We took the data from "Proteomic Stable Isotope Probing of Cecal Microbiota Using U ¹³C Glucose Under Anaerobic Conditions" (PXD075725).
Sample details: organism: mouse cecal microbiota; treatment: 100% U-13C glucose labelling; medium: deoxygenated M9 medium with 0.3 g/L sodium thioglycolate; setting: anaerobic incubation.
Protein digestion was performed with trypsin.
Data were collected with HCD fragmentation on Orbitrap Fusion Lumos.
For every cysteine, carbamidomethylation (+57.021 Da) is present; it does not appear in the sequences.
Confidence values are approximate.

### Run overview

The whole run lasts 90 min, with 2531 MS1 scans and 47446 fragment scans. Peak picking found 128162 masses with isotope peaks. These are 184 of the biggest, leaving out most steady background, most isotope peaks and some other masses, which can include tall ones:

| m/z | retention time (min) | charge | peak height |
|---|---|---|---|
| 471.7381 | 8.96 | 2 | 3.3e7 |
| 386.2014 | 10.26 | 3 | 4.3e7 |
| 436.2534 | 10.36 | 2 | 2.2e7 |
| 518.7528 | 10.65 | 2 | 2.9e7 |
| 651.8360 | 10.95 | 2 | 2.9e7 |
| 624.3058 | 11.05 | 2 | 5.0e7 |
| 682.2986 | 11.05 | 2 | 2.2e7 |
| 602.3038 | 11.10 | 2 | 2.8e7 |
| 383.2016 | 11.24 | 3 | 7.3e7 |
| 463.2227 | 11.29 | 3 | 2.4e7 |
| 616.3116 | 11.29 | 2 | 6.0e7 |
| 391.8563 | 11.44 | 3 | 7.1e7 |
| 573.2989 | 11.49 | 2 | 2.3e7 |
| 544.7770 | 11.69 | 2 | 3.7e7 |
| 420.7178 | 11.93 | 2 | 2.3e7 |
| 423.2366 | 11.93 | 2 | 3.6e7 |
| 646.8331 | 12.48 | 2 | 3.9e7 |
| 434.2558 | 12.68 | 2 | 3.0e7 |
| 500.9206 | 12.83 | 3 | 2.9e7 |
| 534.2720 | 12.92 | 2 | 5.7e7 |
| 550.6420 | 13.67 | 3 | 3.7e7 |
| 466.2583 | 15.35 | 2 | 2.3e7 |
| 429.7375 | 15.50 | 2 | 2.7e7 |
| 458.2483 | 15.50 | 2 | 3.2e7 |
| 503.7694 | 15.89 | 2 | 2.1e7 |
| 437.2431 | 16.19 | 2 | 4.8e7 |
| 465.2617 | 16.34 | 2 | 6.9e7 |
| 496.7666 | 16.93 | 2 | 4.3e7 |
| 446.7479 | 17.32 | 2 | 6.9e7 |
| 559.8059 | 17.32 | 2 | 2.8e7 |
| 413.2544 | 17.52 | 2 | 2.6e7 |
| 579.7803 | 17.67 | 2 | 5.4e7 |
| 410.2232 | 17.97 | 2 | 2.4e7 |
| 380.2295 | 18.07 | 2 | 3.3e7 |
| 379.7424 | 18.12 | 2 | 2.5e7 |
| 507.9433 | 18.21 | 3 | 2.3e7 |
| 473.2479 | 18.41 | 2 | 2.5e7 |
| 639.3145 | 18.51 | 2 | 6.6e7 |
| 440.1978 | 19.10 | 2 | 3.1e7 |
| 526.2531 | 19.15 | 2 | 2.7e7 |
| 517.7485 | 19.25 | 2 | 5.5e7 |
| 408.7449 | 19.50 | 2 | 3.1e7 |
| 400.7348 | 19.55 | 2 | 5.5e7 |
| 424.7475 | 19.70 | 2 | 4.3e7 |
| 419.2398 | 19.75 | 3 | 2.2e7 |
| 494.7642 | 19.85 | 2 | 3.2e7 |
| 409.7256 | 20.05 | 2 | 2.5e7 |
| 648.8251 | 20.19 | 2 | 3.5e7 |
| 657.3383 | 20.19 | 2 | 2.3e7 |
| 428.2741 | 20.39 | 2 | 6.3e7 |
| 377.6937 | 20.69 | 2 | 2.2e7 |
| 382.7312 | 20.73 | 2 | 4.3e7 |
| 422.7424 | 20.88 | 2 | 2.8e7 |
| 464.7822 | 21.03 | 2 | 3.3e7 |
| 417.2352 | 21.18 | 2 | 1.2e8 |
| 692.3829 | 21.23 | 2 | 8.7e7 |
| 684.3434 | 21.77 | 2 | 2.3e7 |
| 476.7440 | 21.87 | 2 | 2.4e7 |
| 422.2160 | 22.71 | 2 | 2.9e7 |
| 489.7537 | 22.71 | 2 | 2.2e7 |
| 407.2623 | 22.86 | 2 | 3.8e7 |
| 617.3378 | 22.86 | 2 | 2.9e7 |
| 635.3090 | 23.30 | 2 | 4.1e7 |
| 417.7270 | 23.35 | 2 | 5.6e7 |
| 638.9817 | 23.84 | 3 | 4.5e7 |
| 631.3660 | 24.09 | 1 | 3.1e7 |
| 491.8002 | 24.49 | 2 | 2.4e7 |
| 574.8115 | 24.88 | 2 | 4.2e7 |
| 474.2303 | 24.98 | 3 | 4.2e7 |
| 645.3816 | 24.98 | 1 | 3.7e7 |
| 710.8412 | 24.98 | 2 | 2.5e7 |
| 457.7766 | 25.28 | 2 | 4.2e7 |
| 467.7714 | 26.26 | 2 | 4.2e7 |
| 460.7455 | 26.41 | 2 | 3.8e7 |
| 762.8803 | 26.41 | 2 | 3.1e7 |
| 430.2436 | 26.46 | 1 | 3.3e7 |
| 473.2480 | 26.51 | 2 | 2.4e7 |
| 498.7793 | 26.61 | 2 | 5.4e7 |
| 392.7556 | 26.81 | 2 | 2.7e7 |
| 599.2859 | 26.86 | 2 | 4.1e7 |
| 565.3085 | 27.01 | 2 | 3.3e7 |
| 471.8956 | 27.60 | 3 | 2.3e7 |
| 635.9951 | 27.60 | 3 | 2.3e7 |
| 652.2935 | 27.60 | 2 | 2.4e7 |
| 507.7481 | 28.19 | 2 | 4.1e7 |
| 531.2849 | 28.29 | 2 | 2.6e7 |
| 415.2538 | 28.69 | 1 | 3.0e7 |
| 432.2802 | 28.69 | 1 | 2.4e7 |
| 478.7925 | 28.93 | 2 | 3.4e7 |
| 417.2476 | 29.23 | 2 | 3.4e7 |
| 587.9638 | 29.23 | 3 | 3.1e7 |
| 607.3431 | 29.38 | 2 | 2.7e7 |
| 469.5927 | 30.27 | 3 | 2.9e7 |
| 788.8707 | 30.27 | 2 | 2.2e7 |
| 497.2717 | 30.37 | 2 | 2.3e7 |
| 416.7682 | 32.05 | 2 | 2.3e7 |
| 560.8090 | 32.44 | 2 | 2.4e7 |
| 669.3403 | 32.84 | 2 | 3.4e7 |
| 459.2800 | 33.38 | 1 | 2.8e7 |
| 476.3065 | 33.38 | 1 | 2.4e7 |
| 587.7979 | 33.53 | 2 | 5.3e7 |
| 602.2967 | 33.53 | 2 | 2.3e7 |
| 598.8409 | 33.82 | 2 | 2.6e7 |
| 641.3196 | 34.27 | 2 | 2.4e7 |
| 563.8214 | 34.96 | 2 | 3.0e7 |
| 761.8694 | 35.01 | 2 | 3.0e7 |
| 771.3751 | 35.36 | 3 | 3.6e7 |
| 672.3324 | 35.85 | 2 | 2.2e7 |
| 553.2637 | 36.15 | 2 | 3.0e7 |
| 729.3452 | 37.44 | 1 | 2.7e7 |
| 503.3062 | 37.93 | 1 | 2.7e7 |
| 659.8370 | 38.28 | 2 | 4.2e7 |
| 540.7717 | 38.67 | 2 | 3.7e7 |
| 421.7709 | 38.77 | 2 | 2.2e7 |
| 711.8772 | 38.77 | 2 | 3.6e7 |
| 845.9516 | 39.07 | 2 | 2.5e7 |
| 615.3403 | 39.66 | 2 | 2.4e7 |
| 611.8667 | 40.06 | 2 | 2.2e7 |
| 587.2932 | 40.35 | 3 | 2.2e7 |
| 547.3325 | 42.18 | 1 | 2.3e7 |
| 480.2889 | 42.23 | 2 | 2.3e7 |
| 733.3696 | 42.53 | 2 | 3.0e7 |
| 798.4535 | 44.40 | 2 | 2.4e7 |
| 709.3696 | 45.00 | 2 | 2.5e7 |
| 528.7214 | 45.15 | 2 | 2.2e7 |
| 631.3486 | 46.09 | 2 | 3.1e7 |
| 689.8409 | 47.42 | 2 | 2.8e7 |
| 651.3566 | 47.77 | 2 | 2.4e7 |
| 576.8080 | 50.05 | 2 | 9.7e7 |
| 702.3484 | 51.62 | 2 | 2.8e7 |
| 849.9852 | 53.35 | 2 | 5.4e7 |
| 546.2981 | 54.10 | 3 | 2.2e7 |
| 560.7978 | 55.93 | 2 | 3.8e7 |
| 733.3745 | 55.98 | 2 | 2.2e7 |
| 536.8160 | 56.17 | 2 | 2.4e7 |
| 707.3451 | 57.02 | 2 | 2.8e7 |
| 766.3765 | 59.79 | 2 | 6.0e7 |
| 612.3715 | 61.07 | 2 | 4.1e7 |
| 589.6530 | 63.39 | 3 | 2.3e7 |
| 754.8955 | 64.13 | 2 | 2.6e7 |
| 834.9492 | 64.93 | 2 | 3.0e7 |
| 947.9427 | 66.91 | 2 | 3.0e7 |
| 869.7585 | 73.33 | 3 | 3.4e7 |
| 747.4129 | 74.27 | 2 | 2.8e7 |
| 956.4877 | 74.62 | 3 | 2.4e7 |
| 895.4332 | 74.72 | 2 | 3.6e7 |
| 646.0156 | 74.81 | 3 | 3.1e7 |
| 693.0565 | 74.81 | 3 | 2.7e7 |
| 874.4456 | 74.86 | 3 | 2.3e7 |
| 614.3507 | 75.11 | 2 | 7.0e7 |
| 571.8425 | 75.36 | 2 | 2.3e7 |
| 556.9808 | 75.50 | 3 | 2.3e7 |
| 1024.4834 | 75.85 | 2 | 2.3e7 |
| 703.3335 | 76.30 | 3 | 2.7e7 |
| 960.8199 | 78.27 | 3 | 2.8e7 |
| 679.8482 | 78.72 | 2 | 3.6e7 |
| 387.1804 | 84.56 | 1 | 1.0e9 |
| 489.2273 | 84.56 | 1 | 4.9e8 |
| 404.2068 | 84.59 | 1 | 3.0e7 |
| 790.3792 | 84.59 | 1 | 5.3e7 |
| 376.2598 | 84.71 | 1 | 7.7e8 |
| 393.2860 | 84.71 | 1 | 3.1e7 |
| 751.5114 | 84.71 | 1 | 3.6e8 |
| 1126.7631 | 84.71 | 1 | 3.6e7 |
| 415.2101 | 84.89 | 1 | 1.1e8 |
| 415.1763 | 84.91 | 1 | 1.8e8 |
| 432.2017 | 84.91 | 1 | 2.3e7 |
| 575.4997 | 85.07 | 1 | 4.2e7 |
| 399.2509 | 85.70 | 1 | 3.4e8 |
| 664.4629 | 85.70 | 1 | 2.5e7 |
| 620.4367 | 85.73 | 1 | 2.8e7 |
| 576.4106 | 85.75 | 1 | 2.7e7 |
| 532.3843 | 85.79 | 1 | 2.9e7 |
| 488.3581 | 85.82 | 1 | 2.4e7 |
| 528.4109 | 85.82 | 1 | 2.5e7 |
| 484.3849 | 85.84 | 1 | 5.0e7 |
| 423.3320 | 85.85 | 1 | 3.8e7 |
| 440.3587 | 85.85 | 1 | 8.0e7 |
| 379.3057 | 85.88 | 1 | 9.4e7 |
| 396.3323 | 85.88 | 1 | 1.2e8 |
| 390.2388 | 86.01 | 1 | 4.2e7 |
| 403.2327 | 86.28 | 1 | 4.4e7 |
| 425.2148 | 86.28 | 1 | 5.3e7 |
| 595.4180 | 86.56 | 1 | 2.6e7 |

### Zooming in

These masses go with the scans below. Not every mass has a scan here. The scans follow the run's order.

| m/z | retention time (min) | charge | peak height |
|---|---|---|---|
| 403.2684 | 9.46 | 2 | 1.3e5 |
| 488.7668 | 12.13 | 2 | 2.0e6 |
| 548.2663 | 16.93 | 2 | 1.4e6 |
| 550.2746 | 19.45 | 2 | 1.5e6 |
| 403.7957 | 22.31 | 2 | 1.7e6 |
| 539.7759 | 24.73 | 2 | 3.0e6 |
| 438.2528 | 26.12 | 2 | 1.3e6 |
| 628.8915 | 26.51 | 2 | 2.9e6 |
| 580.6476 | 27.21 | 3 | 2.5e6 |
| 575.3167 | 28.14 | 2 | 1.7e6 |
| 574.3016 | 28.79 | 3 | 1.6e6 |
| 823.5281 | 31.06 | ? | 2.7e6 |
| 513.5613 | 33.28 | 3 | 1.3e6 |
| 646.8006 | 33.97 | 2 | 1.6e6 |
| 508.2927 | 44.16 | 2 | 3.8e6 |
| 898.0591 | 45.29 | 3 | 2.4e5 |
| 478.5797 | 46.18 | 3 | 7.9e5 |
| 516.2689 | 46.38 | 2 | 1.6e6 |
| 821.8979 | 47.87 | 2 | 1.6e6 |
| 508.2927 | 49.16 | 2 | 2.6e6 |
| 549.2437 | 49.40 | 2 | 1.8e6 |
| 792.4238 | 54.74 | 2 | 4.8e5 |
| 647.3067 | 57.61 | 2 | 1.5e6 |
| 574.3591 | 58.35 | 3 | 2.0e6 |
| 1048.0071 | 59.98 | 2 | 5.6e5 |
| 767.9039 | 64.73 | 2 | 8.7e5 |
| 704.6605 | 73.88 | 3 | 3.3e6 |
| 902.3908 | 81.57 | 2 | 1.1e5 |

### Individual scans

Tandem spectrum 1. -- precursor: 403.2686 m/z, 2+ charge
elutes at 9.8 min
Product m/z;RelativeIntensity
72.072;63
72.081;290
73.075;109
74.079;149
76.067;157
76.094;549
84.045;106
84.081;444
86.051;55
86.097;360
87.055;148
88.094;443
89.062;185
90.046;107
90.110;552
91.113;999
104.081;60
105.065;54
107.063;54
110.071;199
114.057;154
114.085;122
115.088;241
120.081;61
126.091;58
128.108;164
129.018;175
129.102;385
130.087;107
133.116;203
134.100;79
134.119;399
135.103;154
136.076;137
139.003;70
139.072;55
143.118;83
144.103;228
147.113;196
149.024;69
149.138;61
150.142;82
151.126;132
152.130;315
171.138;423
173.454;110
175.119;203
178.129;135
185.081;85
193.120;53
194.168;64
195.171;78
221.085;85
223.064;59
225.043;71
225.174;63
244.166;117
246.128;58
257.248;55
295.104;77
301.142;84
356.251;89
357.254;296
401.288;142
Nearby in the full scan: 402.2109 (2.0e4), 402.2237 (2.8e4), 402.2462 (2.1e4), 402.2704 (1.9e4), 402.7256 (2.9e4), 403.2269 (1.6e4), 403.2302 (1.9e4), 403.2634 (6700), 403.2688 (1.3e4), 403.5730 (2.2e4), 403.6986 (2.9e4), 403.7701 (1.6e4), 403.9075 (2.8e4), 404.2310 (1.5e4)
Annotated peaks: no ion series assigned
Match: none found

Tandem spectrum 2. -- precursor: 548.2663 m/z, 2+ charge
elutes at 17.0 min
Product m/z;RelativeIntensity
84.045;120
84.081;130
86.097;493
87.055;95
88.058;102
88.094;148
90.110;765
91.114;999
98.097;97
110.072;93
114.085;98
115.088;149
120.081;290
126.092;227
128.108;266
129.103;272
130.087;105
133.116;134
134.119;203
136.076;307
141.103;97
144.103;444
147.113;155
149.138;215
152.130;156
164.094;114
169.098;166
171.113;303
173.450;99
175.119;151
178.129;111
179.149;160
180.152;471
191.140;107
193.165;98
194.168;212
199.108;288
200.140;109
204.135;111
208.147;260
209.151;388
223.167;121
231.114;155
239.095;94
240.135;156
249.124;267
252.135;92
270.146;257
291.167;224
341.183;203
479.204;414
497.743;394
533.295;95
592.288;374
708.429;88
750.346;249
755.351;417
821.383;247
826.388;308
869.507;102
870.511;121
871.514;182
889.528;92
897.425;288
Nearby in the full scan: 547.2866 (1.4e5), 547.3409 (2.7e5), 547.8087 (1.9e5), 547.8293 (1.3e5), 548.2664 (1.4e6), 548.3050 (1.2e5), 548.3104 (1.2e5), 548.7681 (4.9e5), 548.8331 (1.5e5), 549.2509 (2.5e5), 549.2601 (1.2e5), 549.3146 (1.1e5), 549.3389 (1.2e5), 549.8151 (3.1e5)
Annotated peaks: 175.119 y1, 479.204 y4, 592.288 y5, 755.351 y6, 826.388 y7, 897.425 y8, 497.743 y9^2, 199.108 b2, 270.146 b3, 341.183 b4, 252.135 b3-18, 171.113 a2, 240.135 int(PAA), 86.097 imm L/I, 136.076 imm Y
Match: TPAAYLGSCR - 99%

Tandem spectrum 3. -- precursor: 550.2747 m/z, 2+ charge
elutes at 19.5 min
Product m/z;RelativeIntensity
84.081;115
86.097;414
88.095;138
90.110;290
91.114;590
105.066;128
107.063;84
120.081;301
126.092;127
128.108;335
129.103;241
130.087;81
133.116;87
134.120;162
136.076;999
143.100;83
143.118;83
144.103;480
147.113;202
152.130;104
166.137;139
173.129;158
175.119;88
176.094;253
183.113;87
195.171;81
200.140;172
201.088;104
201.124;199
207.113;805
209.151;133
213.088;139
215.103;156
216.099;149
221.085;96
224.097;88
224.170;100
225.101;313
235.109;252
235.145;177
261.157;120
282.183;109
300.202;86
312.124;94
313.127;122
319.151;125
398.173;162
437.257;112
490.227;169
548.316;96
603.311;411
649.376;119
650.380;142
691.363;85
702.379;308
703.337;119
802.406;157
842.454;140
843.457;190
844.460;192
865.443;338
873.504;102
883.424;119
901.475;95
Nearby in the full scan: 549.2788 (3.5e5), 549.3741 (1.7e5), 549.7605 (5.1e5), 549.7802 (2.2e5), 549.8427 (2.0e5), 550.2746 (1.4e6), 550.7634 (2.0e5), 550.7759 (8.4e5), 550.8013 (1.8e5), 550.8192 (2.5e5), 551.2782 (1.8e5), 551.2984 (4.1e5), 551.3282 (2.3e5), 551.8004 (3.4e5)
Annotated peaks: 147.113 y1, 261.157 y2, 490.227 y4, 603.311 y5, 702.379 y6, 865.443 y7, 235.109 b2, 398.173 b3, 129.103 y1-18, 130.087 y1-17, 207.113 a2, 84.081 imm K-17, 86.097 imm L/I, 136.076 imm Y
Match: AYYVINDNK - 99%

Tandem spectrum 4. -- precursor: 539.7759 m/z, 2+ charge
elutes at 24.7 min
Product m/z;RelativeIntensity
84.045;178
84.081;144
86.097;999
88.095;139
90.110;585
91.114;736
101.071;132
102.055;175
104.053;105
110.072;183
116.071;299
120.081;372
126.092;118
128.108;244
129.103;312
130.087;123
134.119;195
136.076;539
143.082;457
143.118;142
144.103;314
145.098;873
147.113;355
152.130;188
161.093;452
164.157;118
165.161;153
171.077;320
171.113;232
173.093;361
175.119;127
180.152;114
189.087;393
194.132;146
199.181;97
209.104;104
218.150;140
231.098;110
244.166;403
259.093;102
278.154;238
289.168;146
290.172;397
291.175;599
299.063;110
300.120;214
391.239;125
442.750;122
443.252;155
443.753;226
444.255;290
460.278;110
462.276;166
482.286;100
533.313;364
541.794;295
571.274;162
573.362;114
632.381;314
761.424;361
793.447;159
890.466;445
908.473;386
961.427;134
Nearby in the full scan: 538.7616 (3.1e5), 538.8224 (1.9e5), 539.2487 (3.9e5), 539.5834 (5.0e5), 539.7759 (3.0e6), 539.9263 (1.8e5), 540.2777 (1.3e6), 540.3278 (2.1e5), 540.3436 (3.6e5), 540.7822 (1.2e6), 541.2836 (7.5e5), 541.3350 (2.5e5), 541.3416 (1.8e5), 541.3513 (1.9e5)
Annotated peaks: 147.113 y1, 278.154 y2, 391.239 y3, 462.276 y4, 533.313 y5, 632.381 y6, 761.424 y7, 890.466 y8, 189.087 b2, 129.103 y1-18, 130.087 y1-17, 171.077 b2-18, 300.120 b3-18, 161.093 a2, 84.045 imm E-18, 84.081 imm K-17, 86.097 imm L/I, 102.055 imm E, 104.053 imm M
Match: STQ[Deamidated]EVAAIMK - 99%

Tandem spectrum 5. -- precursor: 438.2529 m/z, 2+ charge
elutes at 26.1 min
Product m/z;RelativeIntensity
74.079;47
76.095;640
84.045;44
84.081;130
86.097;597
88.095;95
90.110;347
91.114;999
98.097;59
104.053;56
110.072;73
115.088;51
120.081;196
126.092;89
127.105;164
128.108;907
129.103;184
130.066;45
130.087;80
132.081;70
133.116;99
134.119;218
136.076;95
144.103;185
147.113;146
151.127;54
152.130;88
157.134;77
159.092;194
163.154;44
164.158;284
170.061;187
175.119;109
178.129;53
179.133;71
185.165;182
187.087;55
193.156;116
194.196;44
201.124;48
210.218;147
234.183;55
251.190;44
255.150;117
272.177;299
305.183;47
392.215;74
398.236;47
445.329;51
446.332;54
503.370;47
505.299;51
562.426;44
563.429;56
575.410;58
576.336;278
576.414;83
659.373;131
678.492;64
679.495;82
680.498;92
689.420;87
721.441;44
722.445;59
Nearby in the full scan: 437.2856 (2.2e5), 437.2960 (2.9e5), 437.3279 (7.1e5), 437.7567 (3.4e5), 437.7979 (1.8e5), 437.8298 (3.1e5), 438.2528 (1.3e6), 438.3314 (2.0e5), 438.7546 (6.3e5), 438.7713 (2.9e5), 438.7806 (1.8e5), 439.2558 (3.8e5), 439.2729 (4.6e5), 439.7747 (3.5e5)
Annotated peaks: 147.113 y1, 305.183 y3, 392.215 y4, 505.299 y5, 576.336 y6, 689.420 y7, 129.103 y1-18, 130.087 y1-17, 201.124 y2-17, 272.177 a2, 84.081 imm K-17, 86.097 imm L/I, 159.092 imm W
Match: WIALSSAK - 99%

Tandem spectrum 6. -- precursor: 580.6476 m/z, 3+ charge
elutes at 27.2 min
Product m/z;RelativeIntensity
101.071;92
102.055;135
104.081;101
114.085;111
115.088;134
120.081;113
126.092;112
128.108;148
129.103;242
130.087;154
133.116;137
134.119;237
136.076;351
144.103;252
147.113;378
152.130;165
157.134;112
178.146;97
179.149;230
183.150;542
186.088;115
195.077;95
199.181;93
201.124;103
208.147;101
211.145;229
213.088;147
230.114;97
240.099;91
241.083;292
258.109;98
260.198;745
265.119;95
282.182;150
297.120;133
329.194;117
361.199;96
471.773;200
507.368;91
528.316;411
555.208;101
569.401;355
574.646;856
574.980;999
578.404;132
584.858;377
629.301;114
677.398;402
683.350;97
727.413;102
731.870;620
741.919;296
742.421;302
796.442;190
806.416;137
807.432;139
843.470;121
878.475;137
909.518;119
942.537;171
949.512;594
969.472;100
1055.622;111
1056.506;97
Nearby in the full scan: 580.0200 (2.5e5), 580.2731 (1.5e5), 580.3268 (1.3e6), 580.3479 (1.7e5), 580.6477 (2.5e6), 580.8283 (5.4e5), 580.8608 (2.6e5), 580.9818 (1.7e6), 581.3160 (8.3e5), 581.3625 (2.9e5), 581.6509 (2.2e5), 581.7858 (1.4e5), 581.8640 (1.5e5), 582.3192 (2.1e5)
Annotated peaks: no ion series assigned
Match: no peptide assigned

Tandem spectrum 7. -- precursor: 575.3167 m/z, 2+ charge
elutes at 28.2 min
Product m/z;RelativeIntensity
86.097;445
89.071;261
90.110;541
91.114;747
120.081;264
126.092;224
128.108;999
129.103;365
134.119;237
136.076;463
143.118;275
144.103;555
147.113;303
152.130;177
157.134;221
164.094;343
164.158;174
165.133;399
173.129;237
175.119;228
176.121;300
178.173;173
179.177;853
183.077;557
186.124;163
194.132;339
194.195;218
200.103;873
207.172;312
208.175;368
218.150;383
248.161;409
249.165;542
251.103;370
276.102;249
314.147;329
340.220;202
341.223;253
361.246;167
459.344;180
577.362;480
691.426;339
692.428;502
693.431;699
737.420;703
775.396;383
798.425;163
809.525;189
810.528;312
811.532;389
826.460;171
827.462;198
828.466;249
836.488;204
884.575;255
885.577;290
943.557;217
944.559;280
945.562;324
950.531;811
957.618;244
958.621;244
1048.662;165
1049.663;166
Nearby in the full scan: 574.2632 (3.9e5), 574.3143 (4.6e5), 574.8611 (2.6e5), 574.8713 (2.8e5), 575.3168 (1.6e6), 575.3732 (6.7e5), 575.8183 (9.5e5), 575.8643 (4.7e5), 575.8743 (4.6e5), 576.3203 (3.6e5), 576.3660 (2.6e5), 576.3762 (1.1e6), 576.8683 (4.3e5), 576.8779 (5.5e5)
Annotated peaks: 147.113 y1, 248.161 y2, 361.246 y3, 737.420 y6, 836.488 y7, 950.531 y8, 200.103 b2, 314.147 b3, 129.103 y1-18, 183.077 b2-17, 86.097 imm L/I, 136.076 imm Y
Match: AQNVYNVLTK - 99%

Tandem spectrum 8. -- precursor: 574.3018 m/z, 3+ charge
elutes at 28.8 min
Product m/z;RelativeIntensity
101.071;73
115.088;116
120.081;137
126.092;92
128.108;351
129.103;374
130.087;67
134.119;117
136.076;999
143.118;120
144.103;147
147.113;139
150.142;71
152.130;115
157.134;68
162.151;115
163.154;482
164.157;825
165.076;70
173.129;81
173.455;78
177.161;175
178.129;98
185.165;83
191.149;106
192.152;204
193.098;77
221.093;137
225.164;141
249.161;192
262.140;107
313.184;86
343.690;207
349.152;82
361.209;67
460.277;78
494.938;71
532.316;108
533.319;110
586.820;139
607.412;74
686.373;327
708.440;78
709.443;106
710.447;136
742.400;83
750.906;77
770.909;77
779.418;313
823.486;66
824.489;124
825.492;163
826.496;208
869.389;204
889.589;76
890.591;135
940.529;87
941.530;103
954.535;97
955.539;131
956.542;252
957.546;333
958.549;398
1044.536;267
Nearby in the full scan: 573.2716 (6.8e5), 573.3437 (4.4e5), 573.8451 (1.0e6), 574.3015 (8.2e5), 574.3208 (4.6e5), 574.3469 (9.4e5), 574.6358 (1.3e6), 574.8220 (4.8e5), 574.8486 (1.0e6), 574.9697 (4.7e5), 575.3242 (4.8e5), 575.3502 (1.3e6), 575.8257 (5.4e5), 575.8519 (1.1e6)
Annotated peaks: 147.113 y1, 262.140 y2, 361.209 y3, 460.277 y4, 686.373 y6, 343.690 y6^2, 1044.536 y9, 586.820 y10^2, 750.906 y13^2, 779.418 y14^2, 221.093 b2, 349.152 b3, 129.103 y1-18, 130.087 y1-17, 742.400 y13-17^2, 770.909 y14-17^2, 193.098 a2, 101.071 imm Q, 120.081 imm F, 136.076 imm Y
Match: YGQTVKPFNPEVVDK - 99%

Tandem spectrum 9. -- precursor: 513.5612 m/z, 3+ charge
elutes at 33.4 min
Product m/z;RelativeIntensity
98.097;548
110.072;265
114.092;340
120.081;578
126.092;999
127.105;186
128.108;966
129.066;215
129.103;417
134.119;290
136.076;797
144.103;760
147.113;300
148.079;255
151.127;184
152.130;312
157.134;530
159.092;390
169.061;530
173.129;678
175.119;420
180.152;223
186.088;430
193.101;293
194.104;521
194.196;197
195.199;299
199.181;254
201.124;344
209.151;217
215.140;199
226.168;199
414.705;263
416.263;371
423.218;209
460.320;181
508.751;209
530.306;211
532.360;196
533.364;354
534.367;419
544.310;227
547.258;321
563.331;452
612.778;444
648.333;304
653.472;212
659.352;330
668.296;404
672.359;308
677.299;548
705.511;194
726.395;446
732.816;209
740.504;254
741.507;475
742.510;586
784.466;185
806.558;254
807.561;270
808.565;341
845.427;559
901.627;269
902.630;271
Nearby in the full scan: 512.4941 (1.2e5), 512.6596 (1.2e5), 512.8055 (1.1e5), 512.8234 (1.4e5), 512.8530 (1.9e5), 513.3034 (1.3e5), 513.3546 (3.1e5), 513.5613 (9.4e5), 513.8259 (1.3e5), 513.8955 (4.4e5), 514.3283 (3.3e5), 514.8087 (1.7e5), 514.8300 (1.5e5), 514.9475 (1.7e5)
Annotated peaks: 175.119 y1, 416.263 y4, 563.331 y5, 726.395 y6, 547.258 y9^2, 612.778 y10^2, 677.299 y11^2, 186.088 b2, 668.296 y11-18^2, 732.816 y12-17^2, 169.061 b2-17, 110.072 imm H, 120.081 imm F, 136.076 imm Y
Match: GQEMDDHYFGAIR - 70%; else GQEMDDHYFGALR - 30%
The I/L forms fit the peaks equally well.

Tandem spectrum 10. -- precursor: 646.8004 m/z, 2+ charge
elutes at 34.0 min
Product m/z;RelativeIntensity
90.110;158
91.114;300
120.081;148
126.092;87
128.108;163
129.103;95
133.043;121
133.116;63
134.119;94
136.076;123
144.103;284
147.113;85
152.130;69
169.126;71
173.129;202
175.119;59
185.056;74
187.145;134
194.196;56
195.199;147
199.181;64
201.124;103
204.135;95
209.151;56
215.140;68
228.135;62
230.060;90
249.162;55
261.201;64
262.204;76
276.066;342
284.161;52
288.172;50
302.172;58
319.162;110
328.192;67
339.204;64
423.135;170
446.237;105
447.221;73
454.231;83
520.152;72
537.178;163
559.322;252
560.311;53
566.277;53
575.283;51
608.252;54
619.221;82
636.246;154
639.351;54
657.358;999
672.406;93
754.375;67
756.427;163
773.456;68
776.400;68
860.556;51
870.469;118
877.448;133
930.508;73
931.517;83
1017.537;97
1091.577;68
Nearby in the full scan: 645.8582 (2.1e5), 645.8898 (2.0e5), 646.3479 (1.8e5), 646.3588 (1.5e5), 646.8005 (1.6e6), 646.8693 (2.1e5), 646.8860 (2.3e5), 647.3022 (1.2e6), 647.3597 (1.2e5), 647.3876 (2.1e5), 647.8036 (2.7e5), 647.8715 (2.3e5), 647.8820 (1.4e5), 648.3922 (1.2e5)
Annotated peaks: 447.221 y4, 560.311 y5, 657.358 y6, 756.427 y7, 870.469 y8, 1017.537 y9, 276.066 b2, 423.135 b3, 537.178 b4, 636.246 b5, 639.351 y6-18, 520.152 b4-17, 619.221 b5-17, 133.043 a1, 608.252 a5, 120.081 imm F
Match: CDFNVPLKNGE - 99%

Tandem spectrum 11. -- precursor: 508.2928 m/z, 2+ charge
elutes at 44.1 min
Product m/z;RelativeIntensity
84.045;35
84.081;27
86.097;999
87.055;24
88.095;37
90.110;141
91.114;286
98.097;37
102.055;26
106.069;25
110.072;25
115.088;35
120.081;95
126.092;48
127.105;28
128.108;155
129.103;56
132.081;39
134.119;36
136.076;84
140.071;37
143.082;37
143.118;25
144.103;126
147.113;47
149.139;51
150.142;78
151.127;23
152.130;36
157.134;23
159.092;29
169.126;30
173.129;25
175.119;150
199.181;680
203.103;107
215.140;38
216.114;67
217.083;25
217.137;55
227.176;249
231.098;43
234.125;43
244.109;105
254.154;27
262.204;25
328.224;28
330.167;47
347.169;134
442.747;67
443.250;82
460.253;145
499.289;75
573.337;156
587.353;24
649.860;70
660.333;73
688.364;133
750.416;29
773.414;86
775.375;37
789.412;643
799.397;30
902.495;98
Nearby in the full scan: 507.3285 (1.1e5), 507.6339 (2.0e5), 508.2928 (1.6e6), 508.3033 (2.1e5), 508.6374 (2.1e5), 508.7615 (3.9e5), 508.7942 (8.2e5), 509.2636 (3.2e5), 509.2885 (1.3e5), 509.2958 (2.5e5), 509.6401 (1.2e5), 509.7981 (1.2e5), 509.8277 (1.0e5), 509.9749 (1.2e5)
Annotated peaks: 175.119 y1, 347.169 y3, 460.253 y4, 573.337 y5, 688.364 y6, 789.412 y7, 902.495 y8, 227.176 b2, 328.224 b3, 443.250 b4, 442.747 y8-18^2, 199.181 a2, 499.289 p-18^2, 215.140 int(LT), 217.083 int(TD), 330.167 int(LTD), 86.097 imm L/I
Match: LLTDLIGDR - 50%; else ILTDLIGDR - 50%
The I/L forms fit the peaks equally well.

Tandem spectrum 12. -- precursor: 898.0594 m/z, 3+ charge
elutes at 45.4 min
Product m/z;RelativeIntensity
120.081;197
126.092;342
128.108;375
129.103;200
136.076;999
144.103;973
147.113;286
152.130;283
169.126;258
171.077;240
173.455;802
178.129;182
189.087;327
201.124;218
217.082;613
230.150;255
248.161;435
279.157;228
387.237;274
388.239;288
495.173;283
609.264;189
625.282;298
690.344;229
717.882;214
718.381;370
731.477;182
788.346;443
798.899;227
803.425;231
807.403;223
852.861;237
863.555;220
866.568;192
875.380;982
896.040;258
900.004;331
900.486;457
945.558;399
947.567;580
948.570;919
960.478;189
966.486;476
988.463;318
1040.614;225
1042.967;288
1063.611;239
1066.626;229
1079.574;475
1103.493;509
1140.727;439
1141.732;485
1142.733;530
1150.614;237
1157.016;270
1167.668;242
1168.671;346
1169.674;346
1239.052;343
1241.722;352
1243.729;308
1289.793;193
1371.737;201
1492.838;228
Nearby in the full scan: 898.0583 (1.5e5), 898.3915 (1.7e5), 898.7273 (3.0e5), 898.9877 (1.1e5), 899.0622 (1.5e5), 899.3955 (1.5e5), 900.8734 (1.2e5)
Annotated peaks: 147.113 y1, 248.161 y2, 625.282 y5, 788.346 y6, 875.380 y7, 988.463 y8, 1103.493 y9, 1042.967 y18^2, 1157.016 y20^2, 217.082 b2, 495.173 b4, 852.861 b15^2, 129.103 y1-18, 230.150 y2-18, 189.087 a2, 120.081 imm F, 136.076 imm Y
Match: TDYDLTQHQNTSGQDLSYFDDTK - 99%

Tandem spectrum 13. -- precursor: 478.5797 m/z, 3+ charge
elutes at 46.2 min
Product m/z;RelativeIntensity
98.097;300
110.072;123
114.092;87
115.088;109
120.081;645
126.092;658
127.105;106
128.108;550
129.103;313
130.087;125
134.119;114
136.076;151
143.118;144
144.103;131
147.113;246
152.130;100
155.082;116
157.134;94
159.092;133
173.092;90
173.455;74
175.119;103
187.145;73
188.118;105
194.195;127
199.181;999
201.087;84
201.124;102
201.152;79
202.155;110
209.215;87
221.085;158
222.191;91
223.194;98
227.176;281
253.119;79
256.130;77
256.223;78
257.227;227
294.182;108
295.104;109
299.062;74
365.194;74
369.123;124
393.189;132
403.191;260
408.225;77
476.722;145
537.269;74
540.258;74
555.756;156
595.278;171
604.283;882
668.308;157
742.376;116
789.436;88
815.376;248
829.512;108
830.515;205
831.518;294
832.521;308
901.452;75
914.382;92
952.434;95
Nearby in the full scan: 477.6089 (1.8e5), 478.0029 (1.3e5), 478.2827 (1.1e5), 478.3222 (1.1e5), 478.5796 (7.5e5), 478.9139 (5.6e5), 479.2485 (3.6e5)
Annotated peaks: 147.113 y1, 294.182 y2, 408.225 y3, 537.269 y4, 668.308 y5, 815.376 y6, 952.434 y7, 476.722 y7^2, 555.756 y9^2, 604.283 y10^2, 403.191 y10^3, 227.176 b2, 129.103 y1-18, 130.087 y1-17, 595.278 y10-18^2, 199.181 a2, 256.130 int(PGT), 393.189 int(PGTH), 540.258 int(PGTHF), 110.072 imm H, 120.081 imm F
Match: ILPGTHFMENFK - 99%

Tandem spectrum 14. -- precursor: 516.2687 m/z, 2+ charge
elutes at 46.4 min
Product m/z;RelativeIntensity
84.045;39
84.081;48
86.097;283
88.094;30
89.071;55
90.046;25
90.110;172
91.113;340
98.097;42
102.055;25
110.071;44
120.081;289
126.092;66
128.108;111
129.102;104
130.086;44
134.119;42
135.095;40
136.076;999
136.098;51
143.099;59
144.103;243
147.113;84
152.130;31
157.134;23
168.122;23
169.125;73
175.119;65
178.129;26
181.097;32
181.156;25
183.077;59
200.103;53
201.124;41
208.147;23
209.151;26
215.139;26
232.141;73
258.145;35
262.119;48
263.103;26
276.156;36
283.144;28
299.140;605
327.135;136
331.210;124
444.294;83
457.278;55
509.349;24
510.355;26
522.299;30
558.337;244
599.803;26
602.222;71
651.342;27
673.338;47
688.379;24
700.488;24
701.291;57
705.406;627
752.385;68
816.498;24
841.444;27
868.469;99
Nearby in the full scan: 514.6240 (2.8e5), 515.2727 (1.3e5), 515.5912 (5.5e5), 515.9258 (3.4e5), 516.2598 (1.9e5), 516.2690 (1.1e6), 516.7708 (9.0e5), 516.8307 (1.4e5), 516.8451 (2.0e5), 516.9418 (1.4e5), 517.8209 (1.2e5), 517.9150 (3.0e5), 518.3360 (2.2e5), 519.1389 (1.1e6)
Annotated peaks: 175.119 y1, 232.141 y2, 331.210 y3, 444.294 y4, 558.337 y5, 705.406 y6, 868.469 y7, 327.135 b2, 688.379 y6-17, 299.140 a2, 262.119 int(FN), 86.097 imm L/I, 120.081 imm F, 136.076 imm Y
Match: YYFNIVGR - 99%

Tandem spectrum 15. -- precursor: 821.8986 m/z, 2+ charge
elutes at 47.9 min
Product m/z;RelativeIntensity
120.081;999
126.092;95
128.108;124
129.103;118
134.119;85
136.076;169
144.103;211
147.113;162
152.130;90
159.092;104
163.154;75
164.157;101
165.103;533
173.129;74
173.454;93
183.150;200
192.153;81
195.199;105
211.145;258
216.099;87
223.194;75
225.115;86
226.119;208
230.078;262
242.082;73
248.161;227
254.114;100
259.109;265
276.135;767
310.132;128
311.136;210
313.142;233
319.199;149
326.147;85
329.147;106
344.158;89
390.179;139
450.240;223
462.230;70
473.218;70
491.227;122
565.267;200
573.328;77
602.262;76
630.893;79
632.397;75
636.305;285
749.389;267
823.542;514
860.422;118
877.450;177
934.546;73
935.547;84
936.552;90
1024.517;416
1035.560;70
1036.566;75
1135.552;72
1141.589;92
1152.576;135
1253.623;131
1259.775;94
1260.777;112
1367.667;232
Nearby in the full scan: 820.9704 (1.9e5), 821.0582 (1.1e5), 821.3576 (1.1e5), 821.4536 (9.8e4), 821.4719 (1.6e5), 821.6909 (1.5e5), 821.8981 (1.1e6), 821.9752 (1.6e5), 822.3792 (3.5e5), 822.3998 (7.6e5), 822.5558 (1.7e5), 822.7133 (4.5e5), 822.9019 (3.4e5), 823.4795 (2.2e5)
Annotated peaks: 147.113 y1, 248.161 y2, 319.199 y3, 450.240 y4, 565.267 y5, 636.305 y6, 749.389 y7, 877.450 y8, 1024.517 y9, 1152.576 y10, 1253.623 y11, 1367.667 y12, 276.135 b2, 390.179 b3, 491.227 b4, 129.103 y1-18, 860.422 y8-17, 1135.552 y10-17, 259.109 b2-17, 473.218 b4-18, 602.262 b5-17, 216.099 int(NT), 326.147 int(QNT-18), 344.158 int(QNT), 120.081 imm F
Match: FQNTQFQLADMATK - 99%

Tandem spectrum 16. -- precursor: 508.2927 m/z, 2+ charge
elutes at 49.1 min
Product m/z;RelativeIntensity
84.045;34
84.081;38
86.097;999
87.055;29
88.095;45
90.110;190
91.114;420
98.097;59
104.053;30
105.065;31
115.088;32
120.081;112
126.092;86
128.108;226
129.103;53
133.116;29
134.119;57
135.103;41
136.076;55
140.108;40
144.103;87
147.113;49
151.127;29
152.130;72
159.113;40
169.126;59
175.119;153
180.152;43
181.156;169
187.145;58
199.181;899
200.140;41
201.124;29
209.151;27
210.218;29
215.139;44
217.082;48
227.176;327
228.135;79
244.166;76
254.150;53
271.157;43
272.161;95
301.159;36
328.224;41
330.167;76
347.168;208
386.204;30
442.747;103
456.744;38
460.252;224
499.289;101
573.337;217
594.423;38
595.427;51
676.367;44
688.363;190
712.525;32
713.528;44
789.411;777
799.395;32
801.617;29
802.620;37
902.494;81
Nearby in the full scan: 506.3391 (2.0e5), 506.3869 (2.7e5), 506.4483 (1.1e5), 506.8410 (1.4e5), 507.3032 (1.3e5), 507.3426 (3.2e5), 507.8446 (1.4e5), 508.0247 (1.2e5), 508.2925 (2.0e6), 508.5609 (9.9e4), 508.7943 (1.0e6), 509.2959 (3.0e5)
Annotated peaks: 175.119 y1, 347.168 y3, 460.252 y4, 573.337 y5, 688.363 y6, 789.411 y7, 902.494 y8, 227.176 b2, 328.224 b3, 386.204 y7-18^2, 442.747 y8-18^2, 199.181 a2, 499.289 p-18^2, 187.145 int(LT-28), 215.139 int(LT), 217.082 int(TD), 330.167 int(LTD), 86.097 imm L/I
Match: LLTDLIGDR - 50%; else ILTDLIGDR - 50%
The I/L forms fit the peaks equally well.

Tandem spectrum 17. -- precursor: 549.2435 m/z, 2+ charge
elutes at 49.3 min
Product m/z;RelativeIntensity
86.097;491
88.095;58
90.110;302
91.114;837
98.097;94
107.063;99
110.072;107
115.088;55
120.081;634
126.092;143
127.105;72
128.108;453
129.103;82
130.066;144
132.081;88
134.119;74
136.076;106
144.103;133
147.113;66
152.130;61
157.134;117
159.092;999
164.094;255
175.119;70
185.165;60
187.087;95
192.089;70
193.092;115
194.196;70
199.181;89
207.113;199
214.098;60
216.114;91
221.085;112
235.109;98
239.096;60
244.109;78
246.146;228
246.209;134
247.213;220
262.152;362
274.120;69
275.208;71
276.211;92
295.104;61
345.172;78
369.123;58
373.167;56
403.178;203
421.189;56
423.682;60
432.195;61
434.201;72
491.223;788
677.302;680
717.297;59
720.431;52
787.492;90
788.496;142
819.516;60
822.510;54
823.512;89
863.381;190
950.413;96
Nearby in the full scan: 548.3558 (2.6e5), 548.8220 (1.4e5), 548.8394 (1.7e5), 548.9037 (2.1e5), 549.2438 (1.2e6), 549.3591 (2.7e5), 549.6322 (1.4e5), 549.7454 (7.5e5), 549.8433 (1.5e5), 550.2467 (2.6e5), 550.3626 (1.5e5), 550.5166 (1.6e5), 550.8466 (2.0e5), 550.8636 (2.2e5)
Annotated peaks: 175.119 y1, 262.152 y2, 434.201 y4, 491.223 y5, 677.302 y6, 863.381 y7, 432.195 y7^2, 950.413 y8, 235.109 b2, 421.189 b3, 423.682 y7-17^2, 403.178 b3-18, 207.113 a2, 216.114 int(WG-28), 244.109 int(WG), 274.120 int(SW), 345.172 int(WW-28), 373.167 int(WW), 120.081 imm F, 159.092 imm W
Match: FSWWGGDSR - 99%

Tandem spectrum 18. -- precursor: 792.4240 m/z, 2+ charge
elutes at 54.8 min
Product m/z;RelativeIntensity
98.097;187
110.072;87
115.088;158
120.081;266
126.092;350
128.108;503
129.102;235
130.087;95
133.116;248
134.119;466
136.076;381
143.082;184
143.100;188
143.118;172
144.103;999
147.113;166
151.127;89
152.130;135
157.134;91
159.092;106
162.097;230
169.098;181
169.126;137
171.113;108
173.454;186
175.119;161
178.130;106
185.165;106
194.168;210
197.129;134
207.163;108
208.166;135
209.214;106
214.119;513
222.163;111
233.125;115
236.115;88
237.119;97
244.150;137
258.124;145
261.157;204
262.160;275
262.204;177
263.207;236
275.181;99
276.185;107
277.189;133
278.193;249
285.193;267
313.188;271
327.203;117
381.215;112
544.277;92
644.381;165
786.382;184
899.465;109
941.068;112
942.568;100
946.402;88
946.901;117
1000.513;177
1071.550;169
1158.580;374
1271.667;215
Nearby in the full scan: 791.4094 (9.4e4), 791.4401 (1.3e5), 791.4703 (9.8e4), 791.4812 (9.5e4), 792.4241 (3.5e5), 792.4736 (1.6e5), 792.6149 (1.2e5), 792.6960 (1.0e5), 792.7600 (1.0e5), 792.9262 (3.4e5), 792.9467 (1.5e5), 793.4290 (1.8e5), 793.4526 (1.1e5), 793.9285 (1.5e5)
Annotated peaks: no ion series assigned
Match: unassigned

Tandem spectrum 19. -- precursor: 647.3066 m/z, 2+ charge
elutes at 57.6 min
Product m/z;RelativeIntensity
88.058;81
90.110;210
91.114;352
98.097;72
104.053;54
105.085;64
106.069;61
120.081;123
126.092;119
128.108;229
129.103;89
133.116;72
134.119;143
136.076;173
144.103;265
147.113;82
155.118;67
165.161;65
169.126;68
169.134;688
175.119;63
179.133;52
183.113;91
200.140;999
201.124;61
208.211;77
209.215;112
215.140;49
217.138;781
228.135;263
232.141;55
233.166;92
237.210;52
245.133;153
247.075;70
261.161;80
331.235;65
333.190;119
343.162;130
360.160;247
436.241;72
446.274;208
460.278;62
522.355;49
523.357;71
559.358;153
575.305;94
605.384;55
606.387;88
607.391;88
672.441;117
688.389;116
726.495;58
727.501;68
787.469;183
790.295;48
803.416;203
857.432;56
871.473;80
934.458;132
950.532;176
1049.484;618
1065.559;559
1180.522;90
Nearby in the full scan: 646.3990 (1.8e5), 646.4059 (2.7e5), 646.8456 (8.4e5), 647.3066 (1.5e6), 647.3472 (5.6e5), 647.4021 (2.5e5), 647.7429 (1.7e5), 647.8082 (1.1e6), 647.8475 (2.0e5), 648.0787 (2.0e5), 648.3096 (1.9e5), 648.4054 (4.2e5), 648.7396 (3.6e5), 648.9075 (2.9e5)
Annotated peaks: 147.113 y1, 331.235 y3, 460.278 y4, 575.305 y5, 688.389 y6, 803.416 y7, 934.458 y8, 1049.484 y9, 1180.522 y10, 245.133 b2, 360.160 b3, 129.103 y1-18, 217.138 a2, 104.053 imm M
Match: LMDMDIDEALK - 99%
Probably mixed in: NIDYDLIITGR [z=2] - 175.119 y1, 228.135 b2, 232.141 y2, 333.190 y3, 343.162 b3, 446.274 y4, 559.358 y5, 672.441 y6, 787.469 y7, 950.532 y8, 1065.559 y9

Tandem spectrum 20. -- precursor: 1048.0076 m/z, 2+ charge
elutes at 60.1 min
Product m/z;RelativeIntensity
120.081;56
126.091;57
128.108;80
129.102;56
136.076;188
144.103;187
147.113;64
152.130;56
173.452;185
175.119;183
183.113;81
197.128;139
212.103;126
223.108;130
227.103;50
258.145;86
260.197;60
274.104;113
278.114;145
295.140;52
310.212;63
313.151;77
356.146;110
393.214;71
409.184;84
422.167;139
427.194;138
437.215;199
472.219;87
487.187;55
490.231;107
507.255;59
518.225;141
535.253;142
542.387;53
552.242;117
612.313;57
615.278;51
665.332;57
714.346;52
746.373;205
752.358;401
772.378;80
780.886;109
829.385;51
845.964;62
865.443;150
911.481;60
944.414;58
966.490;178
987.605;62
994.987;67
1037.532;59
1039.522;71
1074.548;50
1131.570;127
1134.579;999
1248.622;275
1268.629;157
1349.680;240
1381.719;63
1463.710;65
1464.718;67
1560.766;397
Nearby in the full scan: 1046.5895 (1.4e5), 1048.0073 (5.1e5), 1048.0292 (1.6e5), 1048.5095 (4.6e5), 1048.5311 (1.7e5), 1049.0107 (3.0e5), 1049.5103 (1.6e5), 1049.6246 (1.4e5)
Annotated peaks: 175.119 y1, 437.215 y3, 552.242 y4, 665.332 y5, 752.358 y6, 865.443 y7, 966.490 y8, 1037.532 y9, 1134.579 y10, 1248.622 y11, 1349.680 y12, 1463.710 y13, 1560.766 y14, 780.886 y14^2, 258.145 b3, 535.253 b5, 772.378 y14-17^2, 518.225 b5-17, 615.278 b6-17, 829.385 b8-18, 944.414 b9-17, 507.255 a5, 212.103 int(NP), 278.114 int(YN), 295.140 int(PNT-18), 313.151 int(PNT), 422.167 int(GSYN), 427.194 int(NPNT), 120.081 imm F, 136.076 imm Y, 1464.718 y13 13C
Match: IGSYNPNTNPATISLDFDR - 99%

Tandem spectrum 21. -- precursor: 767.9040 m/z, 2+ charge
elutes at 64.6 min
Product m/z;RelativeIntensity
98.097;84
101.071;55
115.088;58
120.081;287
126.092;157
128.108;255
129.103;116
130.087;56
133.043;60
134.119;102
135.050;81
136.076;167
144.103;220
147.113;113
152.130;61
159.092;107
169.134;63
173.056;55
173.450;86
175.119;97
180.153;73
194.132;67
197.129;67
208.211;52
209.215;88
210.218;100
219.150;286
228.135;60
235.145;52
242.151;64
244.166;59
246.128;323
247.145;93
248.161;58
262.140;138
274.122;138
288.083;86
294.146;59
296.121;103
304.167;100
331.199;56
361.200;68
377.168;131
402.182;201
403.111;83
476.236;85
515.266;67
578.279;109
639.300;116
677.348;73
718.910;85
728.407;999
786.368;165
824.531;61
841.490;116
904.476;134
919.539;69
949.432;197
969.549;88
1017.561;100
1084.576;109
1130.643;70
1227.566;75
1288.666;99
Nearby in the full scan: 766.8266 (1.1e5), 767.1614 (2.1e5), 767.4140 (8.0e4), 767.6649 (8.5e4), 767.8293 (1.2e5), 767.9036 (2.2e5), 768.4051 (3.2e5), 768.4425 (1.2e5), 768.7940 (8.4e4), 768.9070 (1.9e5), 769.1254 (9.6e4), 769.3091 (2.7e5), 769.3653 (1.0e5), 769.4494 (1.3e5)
Annotated peaks: 175.119 y1, 728.407 y7, 841.490 y8, 969.549 y9, 1084.576 y10, 1288.666 y12, 247.145 b2, 304.167 b3, 219.150 a2, 242.151 int(GLA), 101.071 imm Q, 120.081 imm F
Match: FVGFDQIPGLASQR - 99%

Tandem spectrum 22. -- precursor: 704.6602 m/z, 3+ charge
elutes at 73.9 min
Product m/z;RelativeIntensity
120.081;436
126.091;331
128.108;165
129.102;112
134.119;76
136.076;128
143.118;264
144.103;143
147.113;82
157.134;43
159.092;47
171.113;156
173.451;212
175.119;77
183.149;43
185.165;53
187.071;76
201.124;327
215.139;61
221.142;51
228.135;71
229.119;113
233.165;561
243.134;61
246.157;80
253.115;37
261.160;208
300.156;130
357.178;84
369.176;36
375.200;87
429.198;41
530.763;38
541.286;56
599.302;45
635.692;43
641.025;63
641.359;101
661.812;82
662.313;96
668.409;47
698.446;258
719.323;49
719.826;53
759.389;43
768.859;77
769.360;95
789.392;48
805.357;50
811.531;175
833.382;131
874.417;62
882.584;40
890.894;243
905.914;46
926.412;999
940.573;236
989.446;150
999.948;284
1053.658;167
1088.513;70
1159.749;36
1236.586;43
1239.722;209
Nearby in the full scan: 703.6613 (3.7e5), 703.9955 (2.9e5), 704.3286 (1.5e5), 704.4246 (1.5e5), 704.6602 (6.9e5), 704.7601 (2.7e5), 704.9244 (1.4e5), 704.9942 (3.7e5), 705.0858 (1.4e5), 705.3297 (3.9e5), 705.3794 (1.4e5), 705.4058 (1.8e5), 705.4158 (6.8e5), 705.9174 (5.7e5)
Annotated peaks: 175.119 y1, 246.157 y2, 375.200 y3, 789.392 y6, 530.763 y8^2, 661.812 y10^2, 719.323 y11^2, 768.859 y12^2, 833.382 y13^2, 890.894 y14^2, 926.412 y15^2, 999.948 y16^2, 261.160 b2, 233.165 a2, 187.071 int(AD), 201.124 int(EV-28), 229.119 int(EV), 429.198 int(LDEA), 120.081 imm F, 159.092 imm W, 662.313 y10^2 13C, 719.826 y11^2 13C, 769.360 y12^2 13C
Match: LFADEVDFDRDWLDEAR - 99%

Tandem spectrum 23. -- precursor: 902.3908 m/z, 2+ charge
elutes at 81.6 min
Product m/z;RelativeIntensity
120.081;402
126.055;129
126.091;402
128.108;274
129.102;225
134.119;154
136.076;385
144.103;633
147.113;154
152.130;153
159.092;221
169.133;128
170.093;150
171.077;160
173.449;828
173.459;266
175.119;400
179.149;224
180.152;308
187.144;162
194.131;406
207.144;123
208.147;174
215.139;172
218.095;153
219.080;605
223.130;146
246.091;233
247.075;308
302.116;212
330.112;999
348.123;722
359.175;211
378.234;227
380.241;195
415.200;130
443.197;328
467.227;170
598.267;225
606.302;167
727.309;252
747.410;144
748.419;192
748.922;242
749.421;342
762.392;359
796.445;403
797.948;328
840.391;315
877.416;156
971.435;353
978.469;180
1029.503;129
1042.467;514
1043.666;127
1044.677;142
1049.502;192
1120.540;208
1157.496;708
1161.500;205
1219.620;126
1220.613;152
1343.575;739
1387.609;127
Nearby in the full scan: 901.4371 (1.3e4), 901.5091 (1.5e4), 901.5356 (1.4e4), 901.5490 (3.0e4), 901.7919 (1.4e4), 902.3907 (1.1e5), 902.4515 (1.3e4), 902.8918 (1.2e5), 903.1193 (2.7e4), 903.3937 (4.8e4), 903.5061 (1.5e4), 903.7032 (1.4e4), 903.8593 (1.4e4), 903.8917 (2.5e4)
Annotated peaks: 175.119 y1, 467.227 y3, 598.267 y4, 727.309 y5, 840.391 y6, 971.435 y7, 1042.467 y8, 1157.496 y9, 1343.575 y10, 247.075 b2, 348.123 b3, 330.112 b3-18, 443.197 b4-18, 219.080 a2, 415.200 int(LWD), 136.076 imm Y, 159.092 imm W
Match: N[Deamidated]MTLWDAMLEMYER - 90%

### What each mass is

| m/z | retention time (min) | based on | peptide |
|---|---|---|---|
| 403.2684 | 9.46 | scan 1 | unknown |
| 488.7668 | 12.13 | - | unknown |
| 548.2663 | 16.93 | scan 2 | TPAAYLGSCR |
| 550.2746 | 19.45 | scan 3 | AYYVINDNK |
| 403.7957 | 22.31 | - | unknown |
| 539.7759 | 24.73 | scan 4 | STQ[Deamidated]EVAAIMK |
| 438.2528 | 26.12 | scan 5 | WIALSSAK |
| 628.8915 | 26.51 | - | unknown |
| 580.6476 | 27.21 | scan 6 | unknown |
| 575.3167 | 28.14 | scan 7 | AQNVYNVLTK |
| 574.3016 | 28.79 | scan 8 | YGQTVKPFNPEVVDK |
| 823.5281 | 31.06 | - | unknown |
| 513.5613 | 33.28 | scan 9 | GQEMDDHYFGAIR (I or L uncertain) |
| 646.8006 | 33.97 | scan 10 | CDFNVPLKNGE |
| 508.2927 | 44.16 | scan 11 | LLTDLIGDR (I or L uncertain) |
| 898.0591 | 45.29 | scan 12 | TDYDLTQHQNTSGQDLSYFDDTK |
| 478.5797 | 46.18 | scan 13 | ILPGTHFMENFK |
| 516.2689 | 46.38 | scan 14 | YYFNIVGR |
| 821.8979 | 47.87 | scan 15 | FQNTQFQLADMATK |
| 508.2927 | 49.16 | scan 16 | LLTDLIGDR (I or L uncertain) |
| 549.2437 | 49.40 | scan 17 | FSWWGGDSR |
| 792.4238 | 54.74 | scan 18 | unknown |
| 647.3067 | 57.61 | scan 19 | LMDMDIDEALK |
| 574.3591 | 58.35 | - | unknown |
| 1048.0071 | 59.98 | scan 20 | IGSYNPNTNPATISLDFDR |
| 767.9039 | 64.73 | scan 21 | FVGFDQIPGLASQR |
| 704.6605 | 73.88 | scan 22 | LFADEVDFDRDWLDEAR |
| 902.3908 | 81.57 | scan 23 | N[Deamidated]MTLWDAMLEMYER |